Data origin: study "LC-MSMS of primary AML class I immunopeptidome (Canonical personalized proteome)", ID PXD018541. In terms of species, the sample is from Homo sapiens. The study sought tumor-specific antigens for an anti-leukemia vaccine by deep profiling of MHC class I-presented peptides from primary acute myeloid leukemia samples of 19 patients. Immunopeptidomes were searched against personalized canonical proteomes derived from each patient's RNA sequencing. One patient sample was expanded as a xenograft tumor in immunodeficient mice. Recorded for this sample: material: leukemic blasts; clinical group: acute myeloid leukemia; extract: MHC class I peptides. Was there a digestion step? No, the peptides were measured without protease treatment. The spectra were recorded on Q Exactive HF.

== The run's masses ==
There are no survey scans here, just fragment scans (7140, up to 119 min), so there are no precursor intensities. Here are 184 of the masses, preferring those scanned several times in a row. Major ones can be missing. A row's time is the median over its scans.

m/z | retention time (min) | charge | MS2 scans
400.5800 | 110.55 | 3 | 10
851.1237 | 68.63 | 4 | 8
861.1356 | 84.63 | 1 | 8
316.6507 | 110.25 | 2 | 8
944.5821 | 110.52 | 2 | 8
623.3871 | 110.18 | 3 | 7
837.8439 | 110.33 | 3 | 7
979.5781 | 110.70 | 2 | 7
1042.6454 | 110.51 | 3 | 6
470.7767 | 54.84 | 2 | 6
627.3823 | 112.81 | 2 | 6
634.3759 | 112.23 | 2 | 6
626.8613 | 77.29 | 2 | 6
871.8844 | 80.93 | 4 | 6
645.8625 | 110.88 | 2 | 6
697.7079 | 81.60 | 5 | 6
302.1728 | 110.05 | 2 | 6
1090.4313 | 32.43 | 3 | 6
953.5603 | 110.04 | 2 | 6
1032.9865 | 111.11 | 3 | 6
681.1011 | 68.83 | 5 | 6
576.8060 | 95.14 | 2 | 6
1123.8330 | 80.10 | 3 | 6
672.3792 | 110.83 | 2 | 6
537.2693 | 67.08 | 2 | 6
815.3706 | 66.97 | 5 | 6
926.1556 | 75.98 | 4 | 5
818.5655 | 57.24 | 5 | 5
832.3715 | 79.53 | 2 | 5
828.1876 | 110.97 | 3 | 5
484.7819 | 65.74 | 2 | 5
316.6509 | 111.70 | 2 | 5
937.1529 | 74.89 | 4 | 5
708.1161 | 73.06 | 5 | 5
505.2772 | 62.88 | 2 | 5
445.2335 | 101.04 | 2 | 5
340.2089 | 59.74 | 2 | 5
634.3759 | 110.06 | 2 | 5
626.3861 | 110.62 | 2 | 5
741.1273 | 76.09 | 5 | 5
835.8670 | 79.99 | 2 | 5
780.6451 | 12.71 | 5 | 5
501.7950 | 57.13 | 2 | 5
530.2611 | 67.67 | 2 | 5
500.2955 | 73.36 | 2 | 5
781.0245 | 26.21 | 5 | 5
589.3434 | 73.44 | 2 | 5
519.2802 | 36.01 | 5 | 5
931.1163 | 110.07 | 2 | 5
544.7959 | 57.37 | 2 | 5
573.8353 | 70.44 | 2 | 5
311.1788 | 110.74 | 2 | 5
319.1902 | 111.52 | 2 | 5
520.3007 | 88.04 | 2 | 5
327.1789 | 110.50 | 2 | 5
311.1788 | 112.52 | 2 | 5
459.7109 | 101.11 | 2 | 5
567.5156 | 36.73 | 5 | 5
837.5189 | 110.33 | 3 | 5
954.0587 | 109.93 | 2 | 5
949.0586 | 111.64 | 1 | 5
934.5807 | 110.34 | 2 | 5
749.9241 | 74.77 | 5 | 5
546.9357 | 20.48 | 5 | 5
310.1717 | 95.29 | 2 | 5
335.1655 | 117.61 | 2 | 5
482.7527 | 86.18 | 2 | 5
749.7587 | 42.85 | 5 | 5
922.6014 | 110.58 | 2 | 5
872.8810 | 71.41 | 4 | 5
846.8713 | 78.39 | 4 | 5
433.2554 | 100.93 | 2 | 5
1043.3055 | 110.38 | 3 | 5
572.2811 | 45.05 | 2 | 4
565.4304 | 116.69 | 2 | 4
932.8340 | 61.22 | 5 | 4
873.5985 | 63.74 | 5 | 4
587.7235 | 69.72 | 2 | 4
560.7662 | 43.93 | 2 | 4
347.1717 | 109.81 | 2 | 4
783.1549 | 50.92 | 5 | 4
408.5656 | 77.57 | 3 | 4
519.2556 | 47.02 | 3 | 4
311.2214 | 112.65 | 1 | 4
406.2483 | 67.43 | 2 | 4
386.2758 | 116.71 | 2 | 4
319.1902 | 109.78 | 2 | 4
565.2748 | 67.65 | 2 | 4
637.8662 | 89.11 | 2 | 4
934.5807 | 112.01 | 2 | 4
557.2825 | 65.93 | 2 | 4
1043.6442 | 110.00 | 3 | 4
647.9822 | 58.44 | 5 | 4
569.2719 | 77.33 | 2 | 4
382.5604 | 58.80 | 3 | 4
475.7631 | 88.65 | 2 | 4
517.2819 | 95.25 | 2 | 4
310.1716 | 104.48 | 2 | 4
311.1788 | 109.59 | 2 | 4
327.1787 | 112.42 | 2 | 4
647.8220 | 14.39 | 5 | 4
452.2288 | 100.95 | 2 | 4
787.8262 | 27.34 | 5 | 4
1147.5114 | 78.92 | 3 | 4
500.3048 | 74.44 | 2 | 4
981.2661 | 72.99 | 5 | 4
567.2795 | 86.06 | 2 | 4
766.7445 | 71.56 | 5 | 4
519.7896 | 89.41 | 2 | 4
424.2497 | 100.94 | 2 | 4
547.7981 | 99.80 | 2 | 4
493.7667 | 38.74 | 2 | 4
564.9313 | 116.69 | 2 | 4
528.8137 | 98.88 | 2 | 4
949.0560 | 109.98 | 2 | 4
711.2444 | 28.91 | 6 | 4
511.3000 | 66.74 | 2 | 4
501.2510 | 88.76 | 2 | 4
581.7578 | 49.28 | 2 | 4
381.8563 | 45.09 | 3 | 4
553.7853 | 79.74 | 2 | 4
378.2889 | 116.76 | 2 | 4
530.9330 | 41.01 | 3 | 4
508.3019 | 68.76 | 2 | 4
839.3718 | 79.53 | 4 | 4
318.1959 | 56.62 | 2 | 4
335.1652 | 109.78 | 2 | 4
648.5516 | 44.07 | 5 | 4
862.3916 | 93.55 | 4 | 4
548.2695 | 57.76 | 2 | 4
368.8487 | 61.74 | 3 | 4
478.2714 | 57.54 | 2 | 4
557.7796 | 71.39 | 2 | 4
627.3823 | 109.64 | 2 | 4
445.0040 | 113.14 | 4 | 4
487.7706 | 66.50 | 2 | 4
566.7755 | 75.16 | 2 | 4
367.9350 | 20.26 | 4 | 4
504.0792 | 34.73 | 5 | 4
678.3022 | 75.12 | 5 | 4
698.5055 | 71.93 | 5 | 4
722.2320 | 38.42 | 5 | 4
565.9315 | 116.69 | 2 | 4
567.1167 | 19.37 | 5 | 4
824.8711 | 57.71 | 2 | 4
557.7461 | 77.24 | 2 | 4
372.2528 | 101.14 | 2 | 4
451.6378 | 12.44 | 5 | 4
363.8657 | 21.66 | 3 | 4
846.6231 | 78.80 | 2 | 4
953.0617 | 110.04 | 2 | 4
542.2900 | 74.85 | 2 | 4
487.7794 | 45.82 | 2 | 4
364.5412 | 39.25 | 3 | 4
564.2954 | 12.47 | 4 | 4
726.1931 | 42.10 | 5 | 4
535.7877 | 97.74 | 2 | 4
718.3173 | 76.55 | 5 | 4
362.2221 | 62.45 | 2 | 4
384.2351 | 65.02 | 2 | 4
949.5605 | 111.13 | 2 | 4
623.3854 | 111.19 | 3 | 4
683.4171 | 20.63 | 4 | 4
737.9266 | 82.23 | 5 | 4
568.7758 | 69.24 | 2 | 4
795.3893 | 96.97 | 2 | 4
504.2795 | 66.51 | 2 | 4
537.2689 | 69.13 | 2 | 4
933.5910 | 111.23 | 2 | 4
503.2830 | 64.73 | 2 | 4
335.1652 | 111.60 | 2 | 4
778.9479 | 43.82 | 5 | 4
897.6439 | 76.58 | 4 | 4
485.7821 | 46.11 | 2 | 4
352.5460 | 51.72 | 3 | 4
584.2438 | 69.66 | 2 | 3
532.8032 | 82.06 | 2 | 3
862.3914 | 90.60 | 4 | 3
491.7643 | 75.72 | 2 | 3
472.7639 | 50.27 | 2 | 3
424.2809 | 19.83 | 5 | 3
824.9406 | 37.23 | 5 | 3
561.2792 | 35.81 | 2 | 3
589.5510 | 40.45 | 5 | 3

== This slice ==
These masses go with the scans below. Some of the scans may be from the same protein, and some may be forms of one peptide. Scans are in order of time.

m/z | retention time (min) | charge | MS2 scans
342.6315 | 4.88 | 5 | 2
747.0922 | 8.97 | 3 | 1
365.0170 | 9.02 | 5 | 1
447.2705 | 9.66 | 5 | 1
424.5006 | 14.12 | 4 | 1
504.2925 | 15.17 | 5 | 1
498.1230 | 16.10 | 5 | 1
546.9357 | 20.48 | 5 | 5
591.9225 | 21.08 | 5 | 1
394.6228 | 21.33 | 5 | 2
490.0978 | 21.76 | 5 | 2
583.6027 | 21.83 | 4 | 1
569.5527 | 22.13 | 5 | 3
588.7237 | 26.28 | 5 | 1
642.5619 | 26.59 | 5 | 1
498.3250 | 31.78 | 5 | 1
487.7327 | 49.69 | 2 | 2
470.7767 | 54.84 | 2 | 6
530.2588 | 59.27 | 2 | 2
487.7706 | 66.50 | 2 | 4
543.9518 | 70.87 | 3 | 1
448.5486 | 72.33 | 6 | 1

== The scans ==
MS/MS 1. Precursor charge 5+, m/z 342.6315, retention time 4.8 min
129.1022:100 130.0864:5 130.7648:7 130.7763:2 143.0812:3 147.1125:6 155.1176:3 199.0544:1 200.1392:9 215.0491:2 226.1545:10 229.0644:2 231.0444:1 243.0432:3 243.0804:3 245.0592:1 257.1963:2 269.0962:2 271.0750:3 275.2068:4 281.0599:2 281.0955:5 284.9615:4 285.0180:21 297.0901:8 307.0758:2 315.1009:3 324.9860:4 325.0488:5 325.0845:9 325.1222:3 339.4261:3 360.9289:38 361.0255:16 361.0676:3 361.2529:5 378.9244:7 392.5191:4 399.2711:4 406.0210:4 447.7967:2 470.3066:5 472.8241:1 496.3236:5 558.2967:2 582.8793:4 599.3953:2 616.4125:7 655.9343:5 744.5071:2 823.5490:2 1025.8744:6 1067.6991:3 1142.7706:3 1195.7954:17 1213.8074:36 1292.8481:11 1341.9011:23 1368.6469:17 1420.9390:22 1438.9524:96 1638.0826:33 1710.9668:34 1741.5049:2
Fragment assignments:
147.1125	y1 +K
275.2068	y2 +K
616.4125	y6
744.5071	y7 +K
1213.8074	y12
655.9343	y13^2 +P
1438.9524	y14 +K
200.1392	b2 +KA
399.2711	b4 +AK
496.3236	b5 +P
447.7967	b9^2
1292.8481	b13
129.1022	y1-H2O
130.0864	y1-NH3
257.1963	y2-H2O
Top hit: KAAKPKAAKAKKAAAKK (95%)

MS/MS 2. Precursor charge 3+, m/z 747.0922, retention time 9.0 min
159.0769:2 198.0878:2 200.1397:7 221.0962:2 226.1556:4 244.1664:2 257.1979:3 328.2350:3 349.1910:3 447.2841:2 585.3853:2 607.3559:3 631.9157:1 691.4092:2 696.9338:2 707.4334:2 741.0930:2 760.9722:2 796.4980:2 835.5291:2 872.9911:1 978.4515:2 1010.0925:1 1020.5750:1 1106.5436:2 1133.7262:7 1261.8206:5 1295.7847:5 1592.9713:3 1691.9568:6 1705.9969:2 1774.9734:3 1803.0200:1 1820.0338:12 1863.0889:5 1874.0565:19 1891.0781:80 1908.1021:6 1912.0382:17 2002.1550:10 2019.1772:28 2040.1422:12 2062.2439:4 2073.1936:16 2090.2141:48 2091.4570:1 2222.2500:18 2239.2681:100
Fragment assignments:
221.0962	y2 +AM
349.1910	y3 +K
978.4515	y9
1106.5436	y10 +K
1774.9734	y16
1912.0382	y17 +H
2040.1422	y18 +K
1020.5750	y18^2
200.1397	b2 +AK
328.2350	b3 +K
707.4334	b6 +HNK
835.5291	b7 +K
1133.7262	b10 +GLK
1261.8206	b11 +K
696.9338	b12^2 +M
760.9722	b13^2 +Q
1705.9969	b15 +AN
1820.0338	b16 +N
1891.0781	b17 +A
2019.1772	b18 +K
1010.0925	b18^2
2090.2141	b19 +A
447.2841	b4-H2O
1803.0200	b16-NH3
1874.0565	b17-NH3
2002.1550	b18-NH3
2073.1936	b19-NH3
1863.0889	a17
741.0930	precursor-H2O^3
2239.2681	precursor
257.1979	int KK
Top hit: AKKHNKKGLKKMQANNAKAM (99%)

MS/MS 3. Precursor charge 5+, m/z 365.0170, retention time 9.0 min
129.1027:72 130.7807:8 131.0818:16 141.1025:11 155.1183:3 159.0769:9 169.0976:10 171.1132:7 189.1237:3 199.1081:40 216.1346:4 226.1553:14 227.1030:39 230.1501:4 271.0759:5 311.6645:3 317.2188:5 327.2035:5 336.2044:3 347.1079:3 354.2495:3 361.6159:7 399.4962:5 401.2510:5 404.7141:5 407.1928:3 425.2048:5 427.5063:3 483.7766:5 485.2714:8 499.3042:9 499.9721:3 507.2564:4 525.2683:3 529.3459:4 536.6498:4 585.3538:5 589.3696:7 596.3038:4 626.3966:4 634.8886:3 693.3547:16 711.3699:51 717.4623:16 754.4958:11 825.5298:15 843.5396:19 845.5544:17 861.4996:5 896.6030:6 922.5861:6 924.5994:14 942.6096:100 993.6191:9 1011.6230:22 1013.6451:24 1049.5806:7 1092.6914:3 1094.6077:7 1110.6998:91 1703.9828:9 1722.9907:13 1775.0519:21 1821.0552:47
Fragment assignments:
189.1237	y2 +AV
317.2188	y3 +K
589.3696	y6 +GSK
717.4623	y7 +K
845.5544	y8 +K
942.6096	y9 +P
1013.6451	y10 +A
1110.6998	y11 +P
634.8886	y13^2 +SA
499.9721	y15^3 +TK
227.1030	b2 +PE
425.2048	b4 +PT
711.3699	b7 +KSA
404.7141	b8^2 +P
1703.9828	b17
171.1132	y2-H2O
924.5994	y9-H2O
1092.6914	y11-H2O
407.1928	b4-H2O
311.6645	b6-H2O^2
693.3547	b7-H2O
199.1081	a2
361.6159	precursor-NH3^5
1821.0552	precursor
131.0818	int SA-CO
141.1025	int AP-CO
159.0769	int SA
169.0976	int AP
216.1346	int KS
226.1553	int PK
230.1501	int TK
327.2035	int PTK
354.2495	int PKK
401.2510	int KKGS
485.2714	int PTKSA
626.3966	int PKKGSK
Top hit: PEPTKSAPAPKKGSKKAV (99%)

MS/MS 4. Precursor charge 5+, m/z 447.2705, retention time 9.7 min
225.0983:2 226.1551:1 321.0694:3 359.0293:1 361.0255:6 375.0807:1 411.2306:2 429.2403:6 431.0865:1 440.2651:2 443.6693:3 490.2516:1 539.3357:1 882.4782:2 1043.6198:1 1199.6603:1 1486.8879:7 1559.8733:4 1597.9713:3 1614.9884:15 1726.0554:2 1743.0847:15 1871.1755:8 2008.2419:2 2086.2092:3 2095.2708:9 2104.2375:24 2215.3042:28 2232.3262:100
Fragment assignments:
1486.8879	y12
1614.9884	y13 +K
1743.0847	y14 +K
1871.1755	y15 +K
2008.2419	y16 +H
2095.2708	y17 +S
225.0983	b2 +HS
490.2516	b4 +HK
2086.2092	b17
1043.6198	b17^2
226.1551	y2-H2O
539.3357	y4-NH3
1597.9713	y13-NH3
1726.0554	y14-NH3
443.6693	precursor-H2O^5
2232.3262	precursor
Top hit: HSHKKKKIRTSPTFRRPK (90%)

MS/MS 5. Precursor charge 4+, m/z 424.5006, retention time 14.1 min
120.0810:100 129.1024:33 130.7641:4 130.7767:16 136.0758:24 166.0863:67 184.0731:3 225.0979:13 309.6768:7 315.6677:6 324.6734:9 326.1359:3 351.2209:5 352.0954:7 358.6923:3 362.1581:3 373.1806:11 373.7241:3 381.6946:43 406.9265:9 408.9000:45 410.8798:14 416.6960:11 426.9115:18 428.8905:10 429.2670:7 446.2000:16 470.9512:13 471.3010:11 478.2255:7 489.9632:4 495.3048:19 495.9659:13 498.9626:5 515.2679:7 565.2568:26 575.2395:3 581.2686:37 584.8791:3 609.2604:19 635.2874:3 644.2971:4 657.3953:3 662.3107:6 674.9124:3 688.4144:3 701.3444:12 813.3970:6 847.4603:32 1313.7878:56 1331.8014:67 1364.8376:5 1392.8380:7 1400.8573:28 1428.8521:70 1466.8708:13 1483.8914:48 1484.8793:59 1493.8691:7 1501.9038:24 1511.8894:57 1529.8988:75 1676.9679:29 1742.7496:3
Fragment assignments:
166.0863	y1 +F
225.0979	b2 +HS
362.1581	b3 +H
309.6768	b5^2 +KK
373.7241	b6^2 +K
1331.8014	b11
1428.8521	b12 +P
1529.8988	b13 +T
1313.7878	b11-H2O
657.3953	b11-H2O^2
1511.8894	b13-H2O
1400.8573	a12
1501.9038	a13
120.0810	immonium F
Top hit: HSHKKKKIRTSPTF (99%)

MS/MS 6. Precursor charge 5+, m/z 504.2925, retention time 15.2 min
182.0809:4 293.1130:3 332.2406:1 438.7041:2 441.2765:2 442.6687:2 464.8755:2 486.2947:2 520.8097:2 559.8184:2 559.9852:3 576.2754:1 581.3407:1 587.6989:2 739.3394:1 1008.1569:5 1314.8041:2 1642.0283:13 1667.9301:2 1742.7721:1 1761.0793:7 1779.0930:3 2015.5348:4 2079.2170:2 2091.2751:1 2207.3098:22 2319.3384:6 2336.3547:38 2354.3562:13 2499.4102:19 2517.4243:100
Fragment assignments:
182.0809	y1 +Y
576.2754	y4 +HKE
739.3394	y5 +Y
438.7041	y6^2 +H
1314.8041	b10
1642.0283	b13 +KAK
1779.0930	b14 +H
2079.2170	b16 +YH
2207.3098	b17 +K
2336.3547	b18 +E
293.1130	y2-H2O
1761.0793	b14-H2O
2319.3384	b18-NH3
2517.4243	precursor
Top hit: RKARRKLIYEKAKHYHKEY (90%)

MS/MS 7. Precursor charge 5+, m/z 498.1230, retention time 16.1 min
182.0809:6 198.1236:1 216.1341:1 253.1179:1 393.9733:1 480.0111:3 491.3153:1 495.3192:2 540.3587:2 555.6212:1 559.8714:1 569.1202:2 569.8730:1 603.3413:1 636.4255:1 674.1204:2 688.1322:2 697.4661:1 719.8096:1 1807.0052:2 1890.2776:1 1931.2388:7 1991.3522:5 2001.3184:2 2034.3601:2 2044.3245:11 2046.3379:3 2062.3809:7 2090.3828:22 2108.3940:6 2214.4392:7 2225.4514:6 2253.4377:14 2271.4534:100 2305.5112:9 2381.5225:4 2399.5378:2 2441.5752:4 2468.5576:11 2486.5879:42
Fragment assignments:
182.0809	y1 +Y
253.1179	y2 +A
1931.2388	y15
2044.3245	y16 +I
719.8096	y17^3 +L
2214.4392	y18 +G
2271.4534	y19 +G
2399.5378	y20 +K
216.1341	b2 +SK
2305.5112	b20
2253.4377	y19-H2O
2381.5225	y20-H2O
198.1236	b2-H2O
2486.5879	precursor
Top hit: SKGGLIKTKRKRKKQRVKIAY (90%)

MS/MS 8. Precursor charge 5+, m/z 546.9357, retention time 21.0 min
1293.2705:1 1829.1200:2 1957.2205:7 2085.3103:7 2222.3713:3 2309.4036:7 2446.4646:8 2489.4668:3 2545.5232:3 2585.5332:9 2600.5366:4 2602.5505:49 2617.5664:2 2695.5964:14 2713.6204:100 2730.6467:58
Fragment assignments:
1829.1200	y15
1957.2205	y16 +K
2085.3103	y17 +K
2222.3713	y18 +H
2309.4036	y19 +S
2446.4646	y20 +H
2545.5232	y21 +V
2602.5505	y22 +G
2585.5332	y22-NH3
1293.2705	y22-NH3^2
2730.6467	precursor
Top hit: KGVHSHKKKKIRTSPTFRRPKTL (90%)

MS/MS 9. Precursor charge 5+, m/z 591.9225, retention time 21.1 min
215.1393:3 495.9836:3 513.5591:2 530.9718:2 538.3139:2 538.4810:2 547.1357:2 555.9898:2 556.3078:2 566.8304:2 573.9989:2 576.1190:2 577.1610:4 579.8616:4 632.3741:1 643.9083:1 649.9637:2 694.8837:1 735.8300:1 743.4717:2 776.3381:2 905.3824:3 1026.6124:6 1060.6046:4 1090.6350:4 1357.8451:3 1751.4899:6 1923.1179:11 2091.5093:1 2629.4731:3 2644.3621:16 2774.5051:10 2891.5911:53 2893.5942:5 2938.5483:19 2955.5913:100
Fragment assignments:
776.3381	y5
905.3824	y6 +E
735.8300	y10^2
579.8616	b9^2
643.9083	b10^2 +K
1357.8451	b11 +A
743.4717	b12^2 +K
495.9836	b12^3
1923.1179	b15 +HYH
1090.6350	b17^2 +KE
2774.5051	b21
2955.5913	precursor
Top hit: KARRKLIYEKAKHYHKEYRQM[Oxidation]Y (90%)

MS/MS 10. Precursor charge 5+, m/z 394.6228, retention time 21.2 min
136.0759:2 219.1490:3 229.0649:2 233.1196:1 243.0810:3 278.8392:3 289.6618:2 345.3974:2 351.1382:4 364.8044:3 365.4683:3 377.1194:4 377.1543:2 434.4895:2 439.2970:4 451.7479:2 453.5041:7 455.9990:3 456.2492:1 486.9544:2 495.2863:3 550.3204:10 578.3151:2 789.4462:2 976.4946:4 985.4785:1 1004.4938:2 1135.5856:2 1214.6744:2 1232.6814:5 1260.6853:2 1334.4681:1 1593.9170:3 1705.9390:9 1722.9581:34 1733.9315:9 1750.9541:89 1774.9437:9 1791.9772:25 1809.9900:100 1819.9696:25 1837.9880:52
Fragment assignments:
1135.5856	y9
233.1196	b4^2
578.3151	b5 +I
289.6618	b5^2
278.8392	b7^3 +KK
486.9544	b12^3
1750.9541	b14 +YE
1837.9880	b15 +S
1733.9315	b14-NH3
1819.9696	b15-H2O
550.3204	a5
1722.9581	a14
1809.9900	a15
136.0759	immonium Y
Top hit: HRNGIKKPRSQRYESL (90%)

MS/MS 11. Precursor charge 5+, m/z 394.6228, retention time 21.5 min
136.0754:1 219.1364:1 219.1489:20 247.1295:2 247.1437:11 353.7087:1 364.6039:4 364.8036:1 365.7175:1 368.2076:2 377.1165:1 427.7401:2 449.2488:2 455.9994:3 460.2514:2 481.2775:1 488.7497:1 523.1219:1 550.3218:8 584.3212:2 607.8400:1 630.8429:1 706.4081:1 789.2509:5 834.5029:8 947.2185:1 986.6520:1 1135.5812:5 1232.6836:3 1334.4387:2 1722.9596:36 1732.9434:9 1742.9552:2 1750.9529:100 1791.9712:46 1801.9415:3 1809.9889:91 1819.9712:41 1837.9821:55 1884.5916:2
Same precursor as scan 10 and at about the same time. Shared peaks include scan 10's b14, b15 and y9.
Fragment assignments:
1135.5812	y9
706.4081	b6
353.7087	b6^2
834.5029	b7 +K
1750.9529	b14
584.3212	b14^3
1837.9821	b15 +S
1732.9434	b14-H2O
1819.9712	b15-H2O
1722.9596	a14
1809.9889	a15
136.0754	immonium Y
Top hit: HRNGIKKPRSQRYESL (90%)

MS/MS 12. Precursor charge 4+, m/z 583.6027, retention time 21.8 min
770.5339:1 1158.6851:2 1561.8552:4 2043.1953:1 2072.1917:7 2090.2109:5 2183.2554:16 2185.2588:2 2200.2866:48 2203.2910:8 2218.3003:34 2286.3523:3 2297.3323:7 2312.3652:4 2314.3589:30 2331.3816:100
Fragment assignments:
1561.8552	y12
2203.2910	y17
770.5339	b6
2072.1917	b16
2200.2866	b17 +K
2185.2588	y17-H2O
2183.2554	b17-NH3
2331.3816	precursor
Top hit: KKRTKKFIRHQSDRYVKI (60%) or none of these (40%)

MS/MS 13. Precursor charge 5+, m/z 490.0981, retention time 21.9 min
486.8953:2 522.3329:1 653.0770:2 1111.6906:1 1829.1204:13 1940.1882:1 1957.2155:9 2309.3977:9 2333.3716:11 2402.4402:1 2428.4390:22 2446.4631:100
Relative to scan 4, the neutral mass is about 214.14 Da heavier. Moved by the same mass: scan 4's y13 to 1829.1204 (y15 here), y14 to 1957.2155 (y16 here), y17 to 2309.3977 (y19 here).
Fragment assignments:
1829.1204	y15
1957.2155	y16 +K
653.0770	y16^3
1111.6906	y18^2 +HK
2309.3977	y19 +S
1940.1882	y16-NH3
2446.4631	precursor
Top hit: HSHKKKKIRTSPTFRRPKTL (60%) or none of these (40%)

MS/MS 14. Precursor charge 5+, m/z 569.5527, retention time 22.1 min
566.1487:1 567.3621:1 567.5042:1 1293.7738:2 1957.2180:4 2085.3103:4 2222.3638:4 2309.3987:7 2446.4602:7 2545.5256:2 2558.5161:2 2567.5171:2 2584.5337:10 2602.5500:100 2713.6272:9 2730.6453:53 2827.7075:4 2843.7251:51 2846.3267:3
Relative to scan 8, this peptide measures about 113.08 Da heavier. Shared peaks include that scan's y16, y17, y18, y19, y20, y21 and y22.
Fragment assignments:
1957.2180	y16
2085.3103	y17 +K
2222.3638	y18 +H
2309.3987	y19 +S
2446.4602	y20 +H
2545.5256	y21 +V
2602.5500	y22 +G
2730.6453	y23 +K
2584.5337	y22-H2O
2713.6272	y23-NH3
566.1487	precursor-NH3^5
2843.7251	precursor
Top hit: LKGVHSHKKKKIRTSPTFRRPKTL (90%)

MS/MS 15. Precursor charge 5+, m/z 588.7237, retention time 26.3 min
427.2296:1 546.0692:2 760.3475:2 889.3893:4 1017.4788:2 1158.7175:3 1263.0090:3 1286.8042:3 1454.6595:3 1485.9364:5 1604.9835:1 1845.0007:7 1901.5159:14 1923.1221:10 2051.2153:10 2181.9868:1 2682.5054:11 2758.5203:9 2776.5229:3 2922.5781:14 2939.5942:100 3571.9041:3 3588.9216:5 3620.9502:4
Compared with scan 9, this peptide measures about 15.99 Da lighter. Recurring here: scan 9's b15. Moved by the same mass: scan 9's b21 to 2758.5203, y5 to 760.3475, y6 to 889.3893.
Fragment assignments:
760.3475	y5
889.3893	y6 +E
1017.4788	y7 +K
1454.6595	y10 +HYH
1158.7175	b9
1286.8042	b10 +K
1485.9364	b12 +AK
1923.1221	b15 +HYH
2051.2153	b16 +K
2758.5203	b21
1604.9835	b13-H2O
2939.5942	precursor
Top hit: KARRKLIYEKAKHYHKEYRQMY (90%)

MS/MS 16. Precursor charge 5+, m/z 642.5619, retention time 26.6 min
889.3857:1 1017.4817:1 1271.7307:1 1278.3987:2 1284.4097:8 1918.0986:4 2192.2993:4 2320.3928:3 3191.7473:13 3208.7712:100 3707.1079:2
Compared with scan 15, the neutral mass is about 269.19 Da heavier. Shared peaks include that scan's y6 and y7. Shifted by that mass: scan 15's b15 to 2192.2993 (b17 here), b16 to 2320.3928 (b18 here).
Fragment assignments:
889.3857	y6
1017.4817	y7 +K
2192.2993	b17
2320.3928	b18 +K
3208.7712	precursor
Top hit: LRKARRKLIYEKAKHYHKEYRQMY (60%) or none of these (40%)

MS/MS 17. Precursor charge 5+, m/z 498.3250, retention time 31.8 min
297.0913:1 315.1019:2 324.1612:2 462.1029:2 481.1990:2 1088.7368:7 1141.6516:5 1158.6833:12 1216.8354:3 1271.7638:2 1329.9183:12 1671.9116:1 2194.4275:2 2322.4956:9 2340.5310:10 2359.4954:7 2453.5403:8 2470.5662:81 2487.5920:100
Fragment assignments:
1088.7368	y8
1216.8354	y9 +K
1329.9183	y10 +L
2359.4954	y18
1158.6833	b9
1271.7638	b10 +L
2194.4275	b17
2322.4956	b18 +K
1141.6516	b9-NH3
2487.5920	precursor
Top hit: KKKRRNFAELKIKRLRKKF (90%)

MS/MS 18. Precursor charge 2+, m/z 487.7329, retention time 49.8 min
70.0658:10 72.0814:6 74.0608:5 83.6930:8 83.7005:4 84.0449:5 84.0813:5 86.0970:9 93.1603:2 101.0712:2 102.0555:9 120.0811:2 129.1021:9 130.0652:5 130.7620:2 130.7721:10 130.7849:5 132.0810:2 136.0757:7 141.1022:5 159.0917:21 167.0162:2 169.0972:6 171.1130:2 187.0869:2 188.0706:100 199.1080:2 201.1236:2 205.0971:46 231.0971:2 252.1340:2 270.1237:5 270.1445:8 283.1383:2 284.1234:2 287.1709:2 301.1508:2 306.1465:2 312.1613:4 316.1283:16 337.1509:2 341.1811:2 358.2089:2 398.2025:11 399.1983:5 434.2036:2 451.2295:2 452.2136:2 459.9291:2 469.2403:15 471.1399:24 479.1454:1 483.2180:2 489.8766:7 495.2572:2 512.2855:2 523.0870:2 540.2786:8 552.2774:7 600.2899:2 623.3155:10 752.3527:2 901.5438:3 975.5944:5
Fragment assignments:
205.0971	y1 +W
169.0972	b2 +AP
270.1445	b3 +T
341.1811	b4 +A
469.2403	b5 +Q
540.2786	b6 +A
187.0869	y1-H2O
316.1283	y2-H2O
252.1340	b3-H2O
451.2295	b5-H2O
452.2136	b5-NH3
623.3155	b7-H2O
752.3527	b8-H2O
141.1022	a2
512.2855	a6
283.1383	int TAQ-H2O
301.1508	int TAQ
398.2025	int PTAQ
70.0658	immonium P
74.0608	immonium T
84.0449	immonium E-H2O
101.0712	immonium Q
102.0555	immonium E
159.0917	immonium W
Top hit: APTAQATEW (99%)

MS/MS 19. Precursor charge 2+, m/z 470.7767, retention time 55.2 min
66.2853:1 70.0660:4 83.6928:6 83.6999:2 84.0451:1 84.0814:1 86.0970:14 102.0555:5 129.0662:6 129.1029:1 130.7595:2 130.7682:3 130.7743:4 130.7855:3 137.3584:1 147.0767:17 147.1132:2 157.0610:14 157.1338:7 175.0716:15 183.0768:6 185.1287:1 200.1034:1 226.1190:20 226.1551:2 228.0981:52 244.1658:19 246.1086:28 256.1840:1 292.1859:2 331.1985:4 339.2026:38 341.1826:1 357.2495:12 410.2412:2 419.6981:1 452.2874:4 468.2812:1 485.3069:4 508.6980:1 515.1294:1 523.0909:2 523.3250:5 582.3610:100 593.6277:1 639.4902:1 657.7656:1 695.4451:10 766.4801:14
Fragment assignments:
582.3610	y5
695.4451	y6 +L
766.4801	y7 +A
175.0716	b2 +SS
246.1086	b3 +A
157.0610	b2-H2O
228.0981	b3-H2O
341.1826	b4-H2O
147.0767	a2
157.1338	int AL-CO
185.1287	int AL
86.0970	immonium L/I
Top hit: SSALLSHLL (90%)

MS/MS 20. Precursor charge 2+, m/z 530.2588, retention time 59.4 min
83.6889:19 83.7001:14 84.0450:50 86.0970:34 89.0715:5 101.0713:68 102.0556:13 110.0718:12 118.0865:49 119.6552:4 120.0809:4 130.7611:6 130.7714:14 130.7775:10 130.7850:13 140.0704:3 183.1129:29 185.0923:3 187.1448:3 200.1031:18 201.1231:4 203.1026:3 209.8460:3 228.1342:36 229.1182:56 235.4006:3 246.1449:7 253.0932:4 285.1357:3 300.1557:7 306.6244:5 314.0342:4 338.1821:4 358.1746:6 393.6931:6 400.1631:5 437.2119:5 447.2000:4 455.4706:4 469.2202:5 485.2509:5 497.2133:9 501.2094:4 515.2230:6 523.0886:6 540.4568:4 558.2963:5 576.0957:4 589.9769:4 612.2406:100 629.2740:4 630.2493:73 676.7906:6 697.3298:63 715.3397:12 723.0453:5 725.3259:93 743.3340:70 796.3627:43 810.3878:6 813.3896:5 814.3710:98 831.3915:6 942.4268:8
Fragment assignments:
118.0865	y1 +V
246.1449	y2 +Q
515.2230	b4
630.2493	b5 +D
743.3340	b6 +I
814.3710	b7 +A
942.4268	b8 +Q
228.1342	y2-H2O
229.1182	y2-NH3
300.1557	y3-NH3
497.2133	b4-H2O
612.2406	b5-H2O
306.6244	b5-H2O^2
725.3259	b6-H2O
796.3627	b7-H2O
102.0556	a1
203.1026	a2
715.3397	a6
200.1031	int AQ
253.0932	int HD
285.1357	int FH
400.1631	int FHD
437.2119	int HDIA
501.2094	int TFHD
84.0450	immonium E-H2O
86.0970	immonium L/I
101.0713	immonium Q
110.0718	immonium H
120.0809	immonium F
Top hit: ETFHDIAQV (99%)

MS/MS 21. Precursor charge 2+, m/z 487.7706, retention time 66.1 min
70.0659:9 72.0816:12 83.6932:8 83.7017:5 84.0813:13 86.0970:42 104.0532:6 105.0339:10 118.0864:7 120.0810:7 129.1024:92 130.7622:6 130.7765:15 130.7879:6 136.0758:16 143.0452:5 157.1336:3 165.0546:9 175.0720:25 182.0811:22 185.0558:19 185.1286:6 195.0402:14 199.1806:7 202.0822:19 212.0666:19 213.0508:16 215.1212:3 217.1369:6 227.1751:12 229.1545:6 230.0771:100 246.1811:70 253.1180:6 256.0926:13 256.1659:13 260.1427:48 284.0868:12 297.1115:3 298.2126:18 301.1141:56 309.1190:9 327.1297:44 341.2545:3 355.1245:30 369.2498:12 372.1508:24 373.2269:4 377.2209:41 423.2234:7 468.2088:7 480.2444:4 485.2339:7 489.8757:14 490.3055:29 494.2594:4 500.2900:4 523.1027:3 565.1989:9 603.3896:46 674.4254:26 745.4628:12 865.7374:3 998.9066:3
Fragment assignments:
118.0864	y1 +V
246.1811	y2 +K
377.2209	y3 +M
490.3055	y4 +I
603.3896	y5 +I
674.4254	y6 +A
745.4628	y7 +A
230.0771	b2 +DN
301.1141	b3 +A
372.1508	b4 +A
485.2339	b5 +I
229.1545	y2-NH3
212.0666	b2-H2O
213.0508	b2-NH3
284.0868	b3-NH3
355.1245	b4-NH3
468.2088	b5-NH3
202.0822	a2
157.1336	int AI-CO
185.1286	int AI
199.1806	int II-CO
227.1751	int II
256.1659	int AAI
260.1427	int MK
298.2126	int AII
369.2498	int AAII
373.2269	int IMK
72.0816	immonium V
84.0813	immonium K-NH3
86.0970	immonium L/I
104.0532	immonium M
Top hit: DNAAIIMKV (99%)

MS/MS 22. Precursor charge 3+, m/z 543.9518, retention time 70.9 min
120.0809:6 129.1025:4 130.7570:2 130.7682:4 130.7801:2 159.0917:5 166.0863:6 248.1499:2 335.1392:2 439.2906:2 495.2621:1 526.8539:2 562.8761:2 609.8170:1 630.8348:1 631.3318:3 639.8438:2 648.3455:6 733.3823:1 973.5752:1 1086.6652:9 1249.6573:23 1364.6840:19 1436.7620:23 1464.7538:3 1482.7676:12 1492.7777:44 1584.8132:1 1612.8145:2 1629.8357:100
Fragment assignments:
166.0863	y1 +F
1249.6573	y9
1364.6840	y10 +D
1492.7777	y11 +K
639.8438	b10^2
1464.7538	b11 +W
248.1499	b2-H2O
495.2621	b7-H2O^2
630.8348	b10-H2O^2
631.3318	b10-NH3^2
1436.7620	a11
1629.8357	precursor
120.0809	immonium F
159.0917	immonium W
Top hit: HKDWQRRVATWF (90%)

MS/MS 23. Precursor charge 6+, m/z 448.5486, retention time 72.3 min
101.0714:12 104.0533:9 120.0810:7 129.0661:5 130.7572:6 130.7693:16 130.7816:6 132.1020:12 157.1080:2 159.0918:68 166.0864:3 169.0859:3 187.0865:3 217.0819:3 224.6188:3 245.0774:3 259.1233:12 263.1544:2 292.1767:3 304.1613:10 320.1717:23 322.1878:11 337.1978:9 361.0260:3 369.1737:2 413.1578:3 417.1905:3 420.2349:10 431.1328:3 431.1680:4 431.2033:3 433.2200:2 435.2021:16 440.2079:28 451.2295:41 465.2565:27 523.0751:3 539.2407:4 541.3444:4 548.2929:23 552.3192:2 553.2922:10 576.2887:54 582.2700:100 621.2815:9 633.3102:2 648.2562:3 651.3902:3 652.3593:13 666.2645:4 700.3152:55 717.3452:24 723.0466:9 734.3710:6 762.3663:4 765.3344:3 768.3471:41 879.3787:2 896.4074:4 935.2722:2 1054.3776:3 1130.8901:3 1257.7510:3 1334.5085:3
Fragment assignments: nothing assigned
Top hit: none found

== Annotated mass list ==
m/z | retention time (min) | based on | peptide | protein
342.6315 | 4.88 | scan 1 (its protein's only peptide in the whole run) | KAAKPKAAKAKKAAAKK | H1-5 (rests on one peptide)
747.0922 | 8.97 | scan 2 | AKKHNKKGLKKMQANNAKAM | RPL29
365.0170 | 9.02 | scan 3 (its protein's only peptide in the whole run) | PEPTKSAPAPKKGSKKAV | H2BC5 (rests on one peptide)
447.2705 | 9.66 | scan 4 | HSHKKKKIRTSPTFRRPK | RPL23A
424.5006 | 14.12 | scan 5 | HSHKKKKIRTSPTF | RPL23A
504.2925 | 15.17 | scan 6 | RKARRKLIYEKAKHYHKEY | RPL7
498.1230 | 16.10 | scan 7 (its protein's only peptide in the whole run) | SKGGLIKTKRKRKKQRVKIAY | TFPI (rests on one peptide)
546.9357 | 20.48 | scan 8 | KGVHSHKKKKIRTSPTFRRPKTL | RPL23A
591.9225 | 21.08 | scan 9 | KARRKLIYEKAKHYHKEYRQM[Oxidation]Y | RPL7
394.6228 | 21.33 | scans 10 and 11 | HRNGIKKPRSQRYESL | RPL29
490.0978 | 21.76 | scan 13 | HSHKKKKIRTSPTFRRPKTL (uncertain) | RPL23A, if the peptide is right
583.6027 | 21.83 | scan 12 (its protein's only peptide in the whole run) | KKRTKKFIRHQSDRYVKI (uncertain) | RPL32, if the peptide is right (rests on one peptide)
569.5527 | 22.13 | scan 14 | LKGVHSHKKKKIRTSPTFRRPKTL | RPL23A
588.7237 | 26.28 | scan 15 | KARRKLIYEKAKHYHKEYRQMY | RPL7
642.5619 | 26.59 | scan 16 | LRKARRKLIYEKAKHYHKEYRQMY (uncertain) | RPL7, if the peptide is right
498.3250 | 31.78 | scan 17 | KKKRRNFAELKIKRLRKKF | RPL7
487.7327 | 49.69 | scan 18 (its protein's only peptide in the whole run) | APTAQATEW | RPSA2 (or a close relative) (rests on one peptide)
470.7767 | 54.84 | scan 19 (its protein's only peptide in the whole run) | SSALLSHLL | MKKS (rests on one peptide)
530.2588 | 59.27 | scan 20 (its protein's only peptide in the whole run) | ETFHDIAQV | ADPGK (rests on one peptide)
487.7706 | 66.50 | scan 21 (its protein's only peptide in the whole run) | DNAAIIMKV | GMFG (rests on one peptide)
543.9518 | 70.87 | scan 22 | HKDWQRRVATWF | RPL13
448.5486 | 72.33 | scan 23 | no label | -

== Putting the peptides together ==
- Scans 2, 10 and 11: 2 peptides of Large ribosomal subunit protein eL29 (RPL29, P47914). These scans cover residues 17-32 and 46-65 of its 159 residues.
- Scans 4, 5, 8 and 14: 4 peptides of Large ribosomal subunit protein uL23 (RPL23A, P62750). These scans cover residues 29-52 of its 156 residues. Scan 13 may belong here too.
- Scans 6, 9, 15 and 17: 3 peptides of Large ribosomal subunit protein uL30 (RPL7, P18124). These scans cover residues 19-37 and 43-65 of its 248 residues. Scan 16 may belong here too.